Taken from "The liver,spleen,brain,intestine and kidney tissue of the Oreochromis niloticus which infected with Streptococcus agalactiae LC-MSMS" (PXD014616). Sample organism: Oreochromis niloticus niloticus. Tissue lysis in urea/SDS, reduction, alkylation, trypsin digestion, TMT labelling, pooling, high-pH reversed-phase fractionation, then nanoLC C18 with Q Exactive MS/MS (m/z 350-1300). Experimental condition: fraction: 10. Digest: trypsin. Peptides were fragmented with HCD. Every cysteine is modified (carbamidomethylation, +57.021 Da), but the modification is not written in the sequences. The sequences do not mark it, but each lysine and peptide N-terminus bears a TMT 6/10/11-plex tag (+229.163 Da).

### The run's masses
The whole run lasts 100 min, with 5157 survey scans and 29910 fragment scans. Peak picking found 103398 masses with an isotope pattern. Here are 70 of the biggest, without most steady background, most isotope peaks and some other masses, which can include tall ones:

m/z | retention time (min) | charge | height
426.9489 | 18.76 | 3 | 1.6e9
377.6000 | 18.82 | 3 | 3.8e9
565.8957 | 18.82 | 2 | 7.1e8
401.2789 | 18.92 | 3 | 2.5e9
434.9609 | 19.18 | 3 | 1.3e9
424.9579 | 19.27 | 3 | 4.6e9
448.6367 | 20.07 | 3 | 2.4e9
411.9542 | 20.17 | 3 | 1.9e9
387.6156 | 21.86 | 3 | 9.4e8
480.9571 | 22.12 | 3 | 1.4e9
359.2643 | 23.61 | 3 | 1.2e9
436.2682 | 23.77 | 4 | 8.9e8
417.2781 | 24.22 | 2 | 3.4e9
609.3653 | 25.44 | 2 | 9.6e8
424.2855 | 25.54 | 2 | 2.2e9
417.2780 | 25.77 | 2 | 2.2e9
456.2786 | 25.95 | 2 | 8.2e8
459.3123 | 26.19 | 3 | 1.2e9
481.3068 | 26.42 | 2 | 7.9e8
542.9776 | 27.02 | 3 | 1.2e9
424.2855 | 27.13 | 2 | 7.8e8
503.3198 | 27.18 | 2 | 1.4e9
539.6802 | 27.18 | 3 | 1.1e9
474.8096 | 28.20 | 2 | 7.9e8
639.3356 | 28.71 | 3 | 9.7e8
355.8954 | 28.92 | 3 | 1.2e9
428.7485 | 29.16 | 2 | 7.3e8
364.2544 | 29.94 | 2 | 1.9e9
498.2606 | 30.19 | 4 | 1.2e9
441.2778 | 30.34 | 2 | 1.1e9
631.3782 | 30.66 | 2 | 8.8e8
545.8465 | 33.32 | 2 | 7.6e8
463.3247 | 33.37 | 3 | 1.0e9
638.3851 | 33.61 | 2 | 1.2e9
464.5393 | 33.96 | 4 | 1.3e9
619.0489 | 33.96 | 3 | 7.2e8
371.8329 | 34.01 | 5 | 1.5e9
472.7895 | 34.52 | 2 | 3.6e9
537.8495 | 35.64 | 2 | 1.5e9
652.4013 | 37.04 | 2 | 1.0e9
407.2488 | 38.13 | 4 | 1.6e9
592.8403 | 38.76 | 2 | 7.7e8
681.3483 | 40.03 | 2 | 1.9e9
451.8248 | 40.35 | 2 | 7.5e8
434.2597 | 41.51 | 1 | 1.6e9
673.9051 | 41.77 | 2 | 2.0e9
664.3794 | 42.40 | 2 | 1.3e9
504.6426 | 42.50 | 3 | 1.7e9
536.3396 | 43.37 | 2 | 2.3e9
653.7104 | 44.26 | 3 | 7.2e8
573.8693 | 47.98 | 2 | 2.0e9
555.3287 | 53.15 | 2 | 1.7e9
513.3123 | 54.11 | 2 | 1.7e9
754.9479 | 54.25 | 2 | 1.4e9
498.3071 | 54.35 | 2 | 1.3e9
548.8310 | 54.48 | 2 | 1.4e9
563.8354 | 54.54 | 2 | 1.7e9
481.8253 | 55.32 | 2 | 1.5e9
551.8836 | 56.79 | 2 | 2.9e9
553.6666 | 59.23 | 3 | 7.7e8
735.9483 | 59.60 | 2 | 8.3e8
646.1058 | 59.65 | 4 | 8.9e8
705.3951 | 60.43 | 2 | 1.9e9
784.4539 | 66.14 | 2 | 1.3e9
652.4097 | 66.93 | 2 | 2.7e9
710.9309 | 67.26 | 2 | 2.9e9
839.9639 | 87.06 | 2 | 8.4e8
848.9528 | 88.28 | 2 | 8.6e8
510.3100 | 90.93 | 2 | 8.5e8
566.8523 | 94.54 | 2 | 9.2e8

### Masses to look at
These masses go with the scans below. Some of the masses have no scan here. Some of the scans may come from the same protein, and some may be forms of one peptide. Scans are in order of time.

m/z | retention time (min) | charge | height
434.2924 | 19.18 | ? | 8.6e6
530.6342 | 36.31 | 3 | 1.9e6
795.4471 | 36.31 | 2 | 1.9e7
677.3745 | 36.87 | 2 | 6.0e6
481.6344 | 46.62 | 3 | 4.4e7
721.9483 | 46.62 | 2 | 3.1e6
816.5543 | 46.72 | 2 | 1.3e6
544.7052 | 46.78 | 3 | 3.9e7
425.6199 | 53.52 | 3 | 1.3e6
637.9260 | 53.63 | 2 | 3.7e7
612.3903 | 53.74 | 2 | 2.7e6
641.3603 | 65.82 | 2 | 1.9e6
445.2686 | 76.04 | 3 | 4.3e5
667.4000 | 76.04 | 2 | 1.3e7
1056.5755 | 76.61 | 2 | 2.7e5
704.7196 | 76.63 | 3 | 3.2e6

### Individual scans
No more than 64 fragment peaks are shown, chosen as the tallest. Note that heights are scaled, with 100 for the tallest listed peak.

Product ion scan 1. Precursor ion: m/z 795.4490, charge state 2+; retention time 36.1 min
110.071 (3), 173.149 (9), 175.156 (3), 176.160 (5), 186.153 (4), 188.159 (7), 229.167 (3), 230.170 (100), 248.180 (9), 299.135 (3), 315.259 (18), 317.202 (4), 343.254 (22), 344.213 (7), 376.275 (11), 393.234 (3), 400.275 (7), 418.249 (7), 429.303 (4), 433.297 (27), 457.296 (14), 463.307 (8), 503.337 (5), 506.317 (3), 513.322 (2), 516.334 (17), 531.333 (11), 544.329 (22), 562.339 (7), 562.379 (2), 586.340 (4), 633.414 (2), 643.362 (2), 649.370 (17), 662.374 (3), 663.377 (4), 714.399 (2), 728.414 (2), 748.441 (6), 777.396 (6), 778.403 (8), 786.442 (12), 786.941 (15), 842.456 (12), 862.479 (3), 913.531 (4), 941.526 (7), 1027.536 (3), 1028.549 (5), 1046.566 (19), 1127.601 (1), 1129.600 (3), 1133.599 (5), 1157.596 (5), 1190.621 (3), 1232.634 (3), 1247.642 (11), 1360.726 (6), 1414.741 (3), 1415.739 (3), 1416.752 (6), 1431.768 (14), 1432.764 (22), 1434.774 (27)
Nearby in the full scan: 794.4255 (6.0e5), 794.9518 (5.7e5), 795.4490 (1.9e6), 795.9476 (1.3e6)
Best match: LGGSPSNVSEGK, 99%
Peaks accounted for:
cleaved tag 230.170
PSN internal 299.135
a1 315.259
b1 343.254
y1 376.275
b2 400.275
a3 429.303
y2 433.297
b3 457.296
a4 516.334
b4 544.329
y3 562.339
y4 649.370
b6 728.414
y5 748.441
parent-18^2 786.442
parent-17^2 786.941
b7 842.456
y6 862.479
a8 913.531
b8 941.526
b9 1028.549
y8 1046.566
a10 1129.600
y9 1133.599
b10 1157.596
y10 1190.621
y11 1247.642

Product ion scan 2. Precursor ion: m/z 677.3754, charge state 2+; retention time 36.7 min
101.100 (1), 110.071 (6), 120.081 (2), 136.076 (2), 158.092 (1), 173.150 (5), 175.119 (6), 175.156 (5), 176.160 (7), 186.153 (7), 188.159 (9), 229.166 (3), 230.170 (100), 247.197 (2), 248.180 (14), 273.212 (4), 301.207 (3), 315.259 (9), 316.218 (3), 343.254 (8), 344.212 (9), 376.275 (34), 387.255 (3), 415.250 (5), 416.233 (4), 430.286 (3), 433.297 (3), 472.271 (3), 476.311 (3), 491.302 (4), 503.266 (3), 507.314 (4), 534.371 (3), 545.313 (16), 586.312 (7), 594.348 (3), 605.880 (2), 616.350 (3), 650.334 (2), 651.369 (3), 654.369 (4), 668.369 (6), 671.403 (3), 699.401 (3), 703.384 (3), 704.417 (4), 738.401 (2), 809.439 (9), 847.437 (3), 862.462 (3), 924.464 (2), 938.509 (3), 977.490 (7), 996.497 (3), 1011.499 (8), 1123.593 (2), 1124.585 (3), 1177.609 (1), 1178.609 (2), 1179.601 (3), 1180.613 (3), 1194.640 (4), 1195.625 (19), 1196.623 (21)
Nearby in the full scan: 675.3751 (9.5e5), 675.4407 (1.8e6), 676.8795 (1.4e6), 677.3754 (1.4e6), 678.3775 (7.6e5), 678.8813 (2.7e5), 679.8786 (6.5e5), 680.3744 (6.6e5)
Best match: ISDASGSMK, 99%
Peaks accounted for:
cleaved tag 230.170
a1 315.259
b1 343.254
y1 376.275
b2 430.286
y2 507.314
b3 545.313
y3 594.348
b4 616.350
y4 651.369
parent-18^2 668.369
b5 703.384
y5 738.401
y6 809.439
b7 847.437
y7 924.464
y8 1011.499

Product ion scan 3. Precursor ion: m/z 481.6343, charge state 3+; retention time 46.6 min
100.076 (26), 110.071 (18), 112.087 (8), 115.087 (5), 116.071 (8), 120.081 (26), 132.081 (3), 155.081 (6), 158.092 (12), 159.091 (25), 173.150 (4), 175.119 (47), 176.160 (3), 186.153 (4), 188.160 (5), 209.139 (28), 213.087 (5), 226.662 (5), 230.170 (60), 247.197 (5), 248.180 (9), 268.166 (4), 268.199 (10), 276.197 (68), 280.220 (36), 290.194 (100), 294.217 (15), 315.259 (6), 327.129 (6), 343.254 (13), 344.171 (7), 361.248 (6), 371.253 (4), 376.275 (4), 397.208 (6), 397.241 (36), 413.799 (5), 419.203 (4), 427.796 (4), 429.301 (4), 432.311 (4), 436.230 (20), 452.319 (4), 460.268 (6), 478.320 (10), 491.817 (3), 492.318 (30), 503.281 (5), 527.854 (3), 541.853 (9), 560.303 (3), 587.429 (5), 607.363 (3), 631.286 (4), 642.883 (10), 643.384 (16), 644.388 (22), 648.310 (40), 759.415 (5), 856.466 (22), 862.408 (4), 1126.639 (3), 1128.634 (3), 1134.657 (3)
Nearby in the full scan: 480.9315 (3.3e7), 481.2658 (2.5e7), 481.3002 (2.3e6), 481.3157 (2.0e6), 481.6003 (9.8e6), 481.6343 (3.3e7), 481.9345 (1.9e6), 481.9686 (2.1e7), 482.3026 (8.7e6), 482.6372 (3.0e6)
Best match: KPGLEVWR, 99%
Peaks accounted for:
immonium R-17 112.087
y1-17 158.092
immonium W 159.091
y1 175.119
cleaved tag 230.170
PGL internal 268.166
b1^2 294.217
y2-17 344.171
b3^2 371.253
PGLE internal 397.208
b4^2 427.796
y3 460.268
b5^2 492.318
b6^2 541.853
b1 587.429
y6 759.415
y7 856.466

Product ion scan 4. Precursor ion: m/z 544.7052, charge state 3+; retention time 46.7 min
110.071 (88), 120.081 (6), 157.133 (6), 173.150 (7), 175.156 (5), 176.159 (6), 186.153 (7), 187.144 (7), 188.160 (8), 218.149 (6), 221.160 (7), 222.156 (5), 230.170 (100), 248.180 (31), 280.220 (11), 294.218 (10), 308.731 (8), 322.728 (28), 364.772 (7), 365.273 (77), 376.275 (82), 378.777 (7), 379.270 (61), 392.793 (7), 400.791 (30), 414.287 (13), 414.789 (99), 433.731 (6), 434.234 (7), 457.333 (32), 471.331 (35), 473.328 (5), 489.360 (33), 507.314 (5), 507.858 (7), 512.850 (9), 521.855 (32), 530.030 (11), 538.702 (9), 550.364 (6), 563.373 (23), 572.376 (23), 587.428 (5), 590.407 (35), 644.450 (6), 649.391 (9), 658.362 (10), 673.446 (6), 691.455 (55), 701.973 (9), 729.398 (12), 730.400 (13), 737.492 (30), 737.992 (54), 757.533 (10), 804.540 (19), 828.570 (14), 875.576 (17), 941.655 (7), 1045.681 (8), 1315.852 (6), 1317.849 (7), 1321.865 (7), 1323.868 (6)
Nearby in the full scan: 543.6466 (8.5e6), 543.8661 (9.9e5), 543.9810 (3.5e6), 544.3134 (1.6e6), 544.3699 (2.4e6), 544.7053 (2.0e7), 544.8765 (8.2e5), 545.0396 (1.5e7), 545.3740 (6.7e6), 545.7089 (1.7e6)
Best match: KGIAITTIK, 99%
Peaks accounted for:
cleaved tag 230.170
b1^2 294.218
b2^2 322.728
y1 376.275
b3^2 379.270
b4^2 414.789
b5^2 471.331
y2 489.360
b6-18^2 512.850
b6^2 521.855
parent-18^3 538.702
b7-18^2 563.373
b7^2 572.376
b1 587.428
y3 590.407
b2 644.450
y4-18 673.446
y4 691.455
b3 757.533
y5 804.540
b4 828.570
y6 875.576
b5 941.655
y8 1045.681

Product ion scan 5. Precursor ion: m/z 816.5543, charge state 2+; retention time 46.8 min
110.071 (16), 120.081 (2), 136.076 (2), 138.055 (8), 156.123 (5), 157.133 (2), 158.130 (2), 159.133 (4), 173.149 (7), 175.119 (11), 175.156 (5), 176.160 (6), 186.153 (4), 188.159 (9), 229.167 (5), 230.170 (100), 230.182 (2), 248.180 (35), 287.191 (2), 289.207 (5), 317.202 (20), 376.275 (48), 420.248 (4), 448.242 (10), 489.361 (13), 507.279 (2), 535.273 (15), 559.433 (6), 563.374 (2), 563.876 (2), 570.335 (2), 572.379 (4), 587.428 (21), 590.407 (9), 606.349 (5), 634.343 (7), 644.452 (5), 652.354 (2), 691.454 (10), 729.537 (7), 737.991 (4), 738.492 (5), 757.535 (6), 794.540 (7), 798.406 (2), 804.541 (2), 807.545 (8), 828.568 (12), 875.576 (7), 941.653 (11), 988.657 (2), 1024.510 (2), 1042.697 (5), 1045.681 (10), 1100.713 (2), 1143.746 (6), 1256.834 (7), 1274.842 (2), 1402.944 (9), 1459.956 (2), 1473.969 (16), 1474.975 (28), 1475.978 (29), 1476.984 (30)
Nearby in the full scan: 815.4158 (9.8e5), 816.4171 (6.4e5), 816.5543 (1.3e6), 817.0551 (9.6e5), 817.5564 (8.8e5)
The same neutral mass as scan 4, at another charge and at about the same time. The peaks in common include that scan's b7^2, y1, y2, y3, y4, y5, y6 and y8.
Best match: KGIAITTIK, 99%
Peaks accounted for:
cleaved tag 230.170
y1 376.275
y2 489.361
a1 559.433
b7-18^2 563.374
b7-18^2 M+1 563.876
b7^2 572.379
b1 587.428
y3 590.407
b2 644.452
y4 691.454
a3 729.537
b3 757.535
y5 804.541
parent-18^2 807.545
b4 828.568
y6 875.576
b5 941.653
y7 988.657
b6 1042.697
y8 1045.681
b7 1143.746
b8 1256.834

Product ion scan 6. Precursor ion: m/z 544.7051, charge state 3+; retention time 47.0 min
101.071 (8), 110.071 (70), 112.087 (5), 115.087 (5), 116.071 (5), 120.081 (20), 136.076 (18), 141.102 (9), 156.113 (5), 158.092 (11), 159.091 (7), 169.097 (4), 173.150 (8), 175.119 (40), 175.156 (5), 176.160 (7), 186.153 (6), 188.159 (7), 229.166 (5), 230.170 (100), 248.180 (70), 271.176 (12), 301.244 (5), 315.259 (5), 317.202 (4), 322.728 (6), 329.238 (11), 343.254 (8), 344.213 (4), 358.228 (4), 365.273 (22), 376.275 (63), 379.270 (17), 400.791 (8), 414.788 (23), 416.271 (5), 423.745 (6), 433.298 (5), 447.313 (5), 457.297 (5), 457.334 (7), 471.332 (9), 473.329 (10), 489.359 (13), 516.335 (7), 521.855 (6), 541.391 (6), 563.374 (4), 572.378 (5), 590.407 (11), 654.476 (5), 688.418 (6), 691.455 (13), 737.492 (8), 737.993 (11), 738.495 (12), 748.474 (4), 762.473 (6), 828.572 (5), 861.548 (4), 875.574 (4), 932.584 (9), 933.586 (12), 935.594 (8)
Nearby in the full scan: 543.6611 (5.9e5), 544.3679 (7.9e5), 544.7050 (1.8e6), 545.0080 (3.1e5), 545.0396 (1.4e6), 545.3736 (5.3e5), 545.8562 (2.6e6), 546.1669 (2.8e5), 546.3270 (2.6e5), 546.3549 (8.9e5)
The same precursor as scan 4 and at about the same time. The peaks in common include that scan's b5^2, b6^2, b7^2, y1, y2, y3, y4 and y6.
Best match: KGIAITTIK, 99%
Peaks accounted for:
cleaved tag 230.170
b2^2 322.728
y1 376.275
b3^2 379.270
b4^2 414.788
b5^2 471.332
y2 489.359
b6^2 521.855
b7-18^2 563.374
b7^2 572.378
y3 590.407
y4 691.455
b4 828.572
y6 875.574

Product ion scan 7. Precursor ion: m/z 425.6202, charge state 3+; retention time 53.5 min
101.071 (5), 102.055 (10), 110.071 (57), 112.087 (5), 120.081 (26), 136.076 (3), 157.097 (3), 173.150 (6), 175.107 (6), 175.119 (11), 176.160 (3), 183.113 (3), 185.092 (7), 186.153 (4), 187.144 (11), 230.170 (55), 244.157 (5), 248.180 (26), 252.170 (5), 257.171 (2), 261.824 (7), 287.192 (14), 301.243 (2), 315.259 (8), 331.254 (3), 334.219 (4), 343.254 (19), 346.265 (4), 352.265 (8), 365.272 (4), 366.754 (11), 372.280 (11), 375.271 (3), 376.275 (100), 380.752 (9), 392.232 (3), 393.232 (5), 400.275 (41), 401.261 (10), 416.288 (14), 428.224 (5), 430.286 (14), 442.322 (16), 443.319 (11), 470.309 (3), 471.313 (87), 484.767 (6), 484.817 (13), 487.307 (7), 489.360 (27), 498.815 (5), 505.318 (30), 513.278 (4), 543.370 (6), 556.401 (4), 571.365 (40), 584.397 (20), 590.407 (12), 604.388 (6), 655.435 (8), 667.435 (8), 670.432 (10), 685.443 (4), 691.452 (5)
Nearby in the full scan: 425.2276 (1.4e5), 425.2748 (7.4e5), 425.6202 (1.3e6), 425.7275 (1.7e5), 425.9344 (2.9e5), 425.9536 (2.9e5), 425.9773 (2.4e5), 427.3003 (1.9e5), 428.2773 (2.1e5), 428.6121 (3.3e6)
Against scan 6, the neutral mass is about 357.25 Da lighter. Recurring here: that scan's y1, y2, y3 and y4. Shifted by that mass: scan 6's b4 to 471.313 (b3 here).
Best match: GIAITTIK, 99%
Peaks accounted for:
cleaved tag 230.170
b1 287.192
a2 372.280
y1 376.275
b2 400.275
a3 443.319
b3 471.313
y2 489.360
a4 556.401
b4 584.397
y3 590.407
b5-18 667.435
b5 685.443
y4 691.452

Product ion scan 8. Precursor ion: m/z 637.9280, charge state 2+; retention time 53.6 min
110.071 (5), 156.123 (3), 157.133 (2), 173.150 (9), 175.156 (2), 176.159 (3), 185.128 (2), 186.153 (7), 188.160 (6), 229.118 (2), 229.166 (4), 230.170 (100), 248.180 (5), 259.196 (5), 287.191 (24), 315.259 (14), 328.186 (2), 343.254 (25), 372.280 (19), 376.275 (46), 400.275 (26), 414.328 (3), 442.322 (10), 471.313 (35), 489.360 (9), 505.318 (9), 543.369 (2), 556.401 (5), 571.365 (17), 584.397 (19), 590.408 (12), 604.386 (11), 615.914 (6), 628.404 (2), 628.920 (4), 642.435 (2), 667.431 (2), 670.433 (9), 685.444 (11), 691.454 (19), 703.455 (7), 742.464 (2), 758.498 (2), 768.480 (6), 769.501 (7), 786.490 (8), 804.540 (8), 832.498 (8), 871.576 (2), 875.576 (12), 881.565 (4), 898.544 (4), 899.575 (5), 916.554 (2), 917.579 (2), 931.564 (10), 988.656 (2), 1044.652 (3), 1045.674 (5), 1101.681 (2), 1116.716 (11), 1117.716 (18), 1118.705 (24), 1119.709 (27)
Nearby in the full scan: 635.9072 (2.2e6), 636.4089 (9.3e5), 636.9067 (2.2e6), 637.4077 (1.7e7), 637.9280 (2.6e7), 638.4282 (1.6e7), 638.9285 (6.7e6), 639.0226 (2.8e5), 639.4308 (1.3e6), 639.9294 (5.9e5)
Same neutral mass as scan 7, at another charge and at about the same time. The peaks in common include scan 7's b2, b3, b4, b5, y1, y2, y3 and y4.
Best match: GIAITTIK, 99%
Peaks accounted for:
IA-28 internal 157.133
IA internal 185.128
cleaved tag 230.170
a1 259.196
b1 287.191
a2 372.280
y1 376.275
b2 400.275
b3 471.313
y2 489.360
a4 556.401
b4 584.397
y3 590.408
parent-18^2 628.920
b5-18 667.431
b5 685.444
y4 691.454
a6 758.498
b6-18 768.480
b6 786.490
y5 804.540
a7 871.576
y6 875.576
b7-18 881.565
b7 899.575
y7 988.656
Apparently also in the isolation window: LVEVVEK (2+), giving b2 442.322, y2 505.318, b3 571.365, y3 604.386, b4 670.433, y4 703.455, b5 769.501, y5 832.498, b6 898.544, y6 931.564

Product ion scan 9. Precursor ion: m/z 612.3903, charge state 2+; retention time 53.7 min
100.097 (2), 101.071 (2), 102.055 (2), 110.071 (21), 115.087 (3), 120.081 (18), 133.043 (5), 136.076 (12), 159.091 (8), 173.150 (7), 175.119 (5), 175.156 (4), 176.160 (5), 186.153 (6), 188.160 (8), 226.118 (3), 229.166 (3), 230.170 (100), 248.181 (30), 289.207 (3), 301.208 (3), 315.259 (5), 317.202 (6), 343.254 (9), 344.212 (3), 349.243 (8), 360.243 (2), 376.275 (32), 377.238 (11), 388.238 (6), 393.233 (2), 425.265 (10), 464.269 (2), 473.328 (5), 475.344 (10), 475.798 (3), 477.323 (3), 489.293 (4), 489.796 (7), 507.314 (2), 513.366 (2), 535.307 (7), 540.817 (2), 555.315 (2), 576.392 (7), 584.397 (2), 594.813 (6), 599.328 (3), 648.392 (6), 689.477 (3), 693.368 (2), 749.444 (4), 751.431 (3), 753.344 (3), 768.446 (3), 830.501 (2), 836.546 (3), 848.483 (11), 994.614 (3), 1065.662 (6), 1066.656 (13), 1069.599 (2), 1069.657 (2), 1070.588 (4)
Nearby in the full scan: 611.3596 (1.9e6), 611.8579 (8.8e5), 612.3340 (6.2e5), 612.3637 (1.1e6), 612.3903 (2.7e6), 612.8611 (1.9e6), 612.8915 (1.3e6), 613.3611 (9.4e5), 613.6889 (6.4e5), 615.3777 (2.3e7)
Best match: SAFLTVK, 99%
Peaks accounted for:
immonium F 120.081
cleaved tag 230.170
a1 289.207
b1 317.202
a2 360.243
y1 376.275
b2 388.238
y2 475.344
a3 507.314
b3 535.307
y3 576.392
b4 648.392
y4 689.477
b5 749.444
b6-18 830.501
y5 836.546

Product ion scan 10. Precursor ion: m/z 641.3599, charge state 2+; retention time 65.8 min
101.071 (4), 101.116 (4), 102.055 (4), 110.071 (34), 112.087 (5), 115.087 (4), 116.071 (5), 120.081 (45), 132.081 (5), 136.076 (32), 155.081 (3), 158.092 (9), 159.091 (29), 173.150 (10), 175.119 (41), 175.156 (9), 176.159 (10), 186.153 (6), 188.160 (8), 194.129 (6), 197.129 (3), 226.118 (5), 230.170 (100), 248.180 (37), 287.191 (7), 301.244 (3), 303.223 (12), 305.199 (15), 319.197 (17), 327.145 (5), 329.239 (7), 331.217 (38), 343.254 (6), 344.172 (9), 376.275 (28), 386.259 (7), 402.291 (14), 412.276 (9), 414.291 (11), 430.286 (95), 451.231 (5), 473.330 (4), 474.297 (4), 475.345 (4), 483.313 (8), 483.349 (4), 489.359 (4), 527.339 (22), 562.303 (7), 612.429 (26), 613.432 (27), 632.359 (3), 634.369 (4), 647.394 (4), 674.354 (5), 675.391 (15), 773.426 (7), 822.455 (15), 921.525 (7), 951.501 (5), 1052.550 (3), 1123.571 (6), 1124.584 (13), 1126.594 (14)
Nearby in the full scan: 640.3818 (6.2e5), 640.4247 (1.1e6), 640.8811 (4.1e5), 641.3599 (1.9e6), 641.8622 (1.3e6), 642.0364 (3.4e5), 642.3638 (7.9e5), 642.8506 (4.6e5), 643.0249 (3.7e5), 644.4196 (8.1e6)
Best match: TSSGLFVWR, 85%
Peaks accounted for:
immonium R-17 112.087
immonium F 120.081
y1-17 158.092
immonium W 159.091
y1 175.119
cleaved tag 230.170
a1 303.223
b1 331.217
y2-17 344.172
b4 562.303
parent-18^2 632.359
a5 647.394
b5 675.391
b6 822.455
b7 921.525
y8 951.501

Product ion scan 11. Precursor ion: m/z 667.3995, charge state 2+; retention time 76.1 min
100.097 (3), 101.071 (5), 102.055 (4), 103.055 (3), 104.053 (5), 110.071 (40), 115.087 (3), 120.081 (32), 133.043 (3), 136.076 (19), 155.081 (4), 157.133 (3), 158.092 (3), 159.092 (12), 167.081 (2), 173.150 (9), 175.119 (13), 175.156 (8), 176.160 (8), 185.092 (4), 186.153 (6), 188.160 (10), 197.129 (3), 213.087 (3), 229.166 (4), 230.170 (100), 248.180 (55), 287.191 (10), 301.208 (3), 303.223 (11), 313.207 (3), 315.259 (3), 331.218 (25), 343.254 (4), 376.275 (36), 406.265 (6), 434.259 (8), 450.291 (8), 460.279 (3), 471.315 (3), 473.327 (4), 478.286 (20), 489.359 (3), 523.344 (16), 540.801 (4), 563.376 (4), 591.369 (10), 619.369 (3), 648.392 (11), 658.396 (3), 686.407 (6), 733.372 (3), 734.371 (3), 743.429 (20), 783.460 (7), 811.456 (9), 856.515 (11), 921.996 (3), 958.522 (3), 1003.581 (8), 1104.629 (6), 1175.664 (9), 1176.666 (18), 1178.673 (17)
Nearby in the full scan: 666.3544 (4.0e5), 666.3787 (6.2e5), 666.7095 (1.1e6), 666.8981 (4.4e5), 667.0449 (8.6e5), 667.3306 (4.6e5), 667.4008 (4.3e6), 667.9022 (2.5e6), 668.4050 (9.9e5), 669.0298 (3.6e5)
Best match: TFLGYFK, 99%
Peaks accounted for:
immonium F 120.081
immonium Y 136.076
cleaved tag 230.170
a1 303.223
b1 331.218
y1 376.275
a2 450.291
b2-18 460.279
b2 478.286
y2 523.344
a3 563.376
b3 591.369
b4 648.392
parent-18^2 658.396
y3 686.407
y4 743.429
a5 783.460
b5 811.456
y5 856.515
b6 958.522
y6 1003.581

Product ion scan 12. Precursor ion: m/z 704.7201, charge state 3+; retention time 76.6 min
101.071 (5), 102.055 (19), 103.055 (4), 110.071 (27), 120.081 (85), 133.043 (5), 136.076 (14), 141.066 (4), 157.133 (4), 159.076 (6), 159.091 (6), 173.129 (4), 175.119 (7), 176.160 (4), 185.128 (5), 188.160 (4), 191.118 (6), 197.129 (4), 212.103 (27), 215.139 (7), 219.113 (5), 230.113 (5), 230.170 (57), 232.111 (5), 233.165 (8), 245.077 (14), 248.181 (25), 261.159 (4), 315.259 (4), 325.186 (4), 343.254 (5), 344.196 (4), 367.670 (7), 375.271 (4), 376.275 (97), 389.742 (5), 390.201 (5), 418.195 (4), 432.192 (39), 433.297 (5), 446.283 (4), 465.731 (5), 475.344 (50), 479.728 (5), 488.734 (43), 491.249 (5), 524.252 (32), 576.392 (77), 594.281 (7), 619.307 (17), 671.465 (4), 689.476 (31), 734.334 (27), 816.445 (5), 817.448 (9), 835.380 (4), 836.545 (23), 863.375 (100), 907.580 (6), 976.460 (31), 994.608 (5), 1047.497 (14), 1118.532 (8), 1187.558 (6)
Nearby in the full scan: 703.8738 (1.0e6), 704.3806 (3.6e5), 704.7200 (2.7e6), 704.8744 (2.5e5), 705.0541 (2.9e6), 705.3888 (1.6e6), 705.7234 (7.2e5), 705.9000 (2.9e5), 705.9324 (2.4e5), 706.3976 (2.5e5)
Compared with scan 9, the neutral mass is about 888.37 Da heavier. Recurring here: scan 9's y1, y2, y3, y4 and y5.
Best match: CTQDELAASAFLTVK, 99%
Peaks accounted for:
immonium Q 101.071
immonium E 102.055
immonium F 120.081
immonium C(cam) 133.043
AS-18 internal 141.066
LA-28 internal 157.133
AS internal 159.076
LA internal 185.128
AF-28 internal 191.118
LT-18 internal 197.129
TQ-18 internal 212.103
LT internal 215.139
AF internal 219.113
TQ internal 230.113
cleaved tag 230.170
FL-28 internal 233.165
DE internal 245.077
FL internal 261.159
y1 376.275
b1 390.201
y2 475.344
b2 491.249
y3 576.392
b3 619.307
y4-18 671.465
y4 689.476
b4 734.334
a5 835.380
y5 836.545
b5 863.375
y6 907.580
b6 976.460
y7 994.608
b7 1047.497
b8 1118.532
b9-18 1187.558

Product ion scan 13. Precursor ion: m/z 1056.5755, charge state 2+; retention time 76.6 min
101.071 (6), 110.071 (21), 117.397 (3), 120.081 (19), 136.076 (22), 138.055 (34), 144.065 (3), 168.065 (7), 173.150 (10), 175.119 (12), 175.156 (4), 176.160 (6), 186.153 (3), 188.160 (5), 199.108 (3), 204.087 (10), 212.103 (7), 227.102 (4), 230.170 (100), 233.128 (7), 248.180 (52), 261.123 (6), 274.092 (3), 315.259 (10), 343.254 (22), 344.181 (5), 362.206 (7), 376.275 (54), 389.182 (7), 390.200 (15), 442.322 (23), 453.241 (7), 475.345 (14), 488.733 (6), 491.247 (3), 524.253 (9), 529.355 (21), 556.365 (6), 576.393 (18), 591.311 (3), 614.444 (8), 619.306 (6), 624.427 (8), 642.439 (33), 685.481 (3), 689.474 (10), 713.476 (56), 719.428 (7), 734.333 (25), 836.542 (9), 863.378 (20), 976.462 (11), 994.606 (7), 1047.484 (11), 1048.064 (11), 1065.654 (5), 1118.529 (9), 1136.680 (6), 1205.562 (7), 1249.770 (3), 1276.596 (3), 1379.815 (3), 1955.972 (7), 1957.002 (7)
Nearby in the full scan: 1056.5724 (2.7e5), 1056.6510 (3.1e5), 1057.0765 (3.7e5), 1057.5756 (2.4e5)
Same neutral mass as scan 12, in a different charge state and at about the same time. The peaks in common include that scan's b7, b8, y1, y2, y3, y4, y5 and y7.
Best match: CTQDELAASAFLTVK, 99%
Peaks accounted for:
immonium Q 101.071
immonium F 120.081
cleaved tag 230.170
a1 362.206
y1 376.275
b1 390.200
y2 475.345
b2 491.247
y3 576.393
a3 591.311
b3 619.306
y4 689.474
b4 734.333
y5 836.542
b5 863.378
b6 976.462
y7 994.606
b7 1047.484
parent-17^2 1048.064
y8 1065.654
b8 1118.529
y9 1136.680
b9 1205.562
y10 1249.770
b10 1276.596

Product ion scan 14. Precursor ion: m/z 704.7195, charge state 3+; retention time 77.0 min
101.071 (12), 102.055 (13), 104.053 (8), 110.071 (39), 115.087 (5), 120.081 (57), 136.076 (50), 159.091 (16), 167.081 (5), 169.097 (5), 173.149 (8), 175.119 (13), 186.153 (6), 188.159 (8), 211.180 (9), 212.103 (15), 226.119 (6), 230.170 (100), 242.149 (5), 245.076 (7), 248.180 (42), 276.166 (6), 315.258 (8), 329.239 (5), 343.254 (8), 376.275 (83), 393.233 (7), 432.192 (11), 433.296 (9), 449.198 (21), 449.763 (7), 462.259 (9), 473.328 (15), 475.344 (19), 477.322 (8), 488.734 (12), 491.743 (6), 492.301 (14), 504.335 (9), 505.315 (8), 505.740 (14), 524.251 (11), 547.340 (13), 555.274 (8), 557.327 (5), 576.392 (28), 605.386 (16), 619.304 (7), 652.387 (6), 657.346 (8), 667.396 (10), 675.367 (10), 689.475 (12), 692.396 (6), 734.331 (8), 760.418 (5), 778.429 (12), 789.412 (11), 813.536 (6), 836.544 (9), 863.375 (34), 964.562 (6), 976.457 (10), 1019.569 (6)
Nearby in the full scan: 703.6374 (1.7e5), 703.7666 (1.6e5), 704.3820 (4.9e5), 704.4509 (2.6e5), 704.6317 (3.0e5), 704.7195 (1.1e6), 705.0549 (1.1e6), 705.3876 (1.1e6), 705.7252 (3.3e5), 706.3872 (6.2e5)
The same neutral mass as scan 13, at another charge and at about the same time. Shared peaks include scan 13's b4, b5, b6, y1, y2, y3, y4 and y5.
Best match: CTQDELAASAFLTVK, 99%
Peaks accounted for:
immonium Q 101.071
immonium E 102.055
immonium F 120.081
cleaved tag 230.170
y1 376.275
y2 475.344
y3 576.392
b3 619.304
y4 689.475
b4 734.331
y5 836.544
b5 863.375
b6 976.457

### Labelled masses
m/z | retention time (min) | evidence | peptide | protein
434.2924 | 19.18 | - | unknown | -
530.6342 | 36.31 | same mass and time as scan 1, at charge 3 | LGGSPSNVSEGK | scinlb
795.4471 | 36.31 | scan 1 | LGGSPSNVSEGK | scinlb
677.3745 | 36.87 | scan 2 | ISDASGSMK | scinlb
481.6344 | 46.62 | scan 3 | KPGLEVWR | scinlb
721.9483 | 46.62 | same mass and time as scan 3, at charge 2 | KPGLEVWR | scinlb
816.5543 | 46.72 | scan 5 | KGIAITTIK | scinlb
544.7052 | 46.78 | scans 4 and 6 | KGIAITTIK | scinlb
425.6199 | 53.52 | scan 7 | GIAITTIK | scinlb
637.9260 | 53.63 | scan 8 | GIAITTIK | scinlb
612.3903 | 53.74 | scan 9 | SAFLTVK | scinlb
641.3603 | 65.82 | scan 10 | TSSGLFVWR | scinlb
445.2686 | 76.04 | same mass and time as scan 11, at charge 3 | TFLGYFK | scinlb
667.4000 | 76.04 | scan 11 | TFLGYFK | scinlb
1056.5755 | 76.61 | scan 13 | CTQDELAASAFLTVK | scinlb
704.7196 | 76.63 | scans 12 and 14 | CTQDELAASAFLTVK | scinlb

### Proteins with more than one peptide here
- Scans 1, 2, 3, 4, 5, 6, 7, 8, 9, 10, 11, 12, 13 and 14: 9 peptides of Macrophage-capping protein (scinlb, I3JWM4). These scans cover residues 35-42, 122-128, 269-277, 464-478, 564-572, 591-602 and 702-710 of its 742 residues.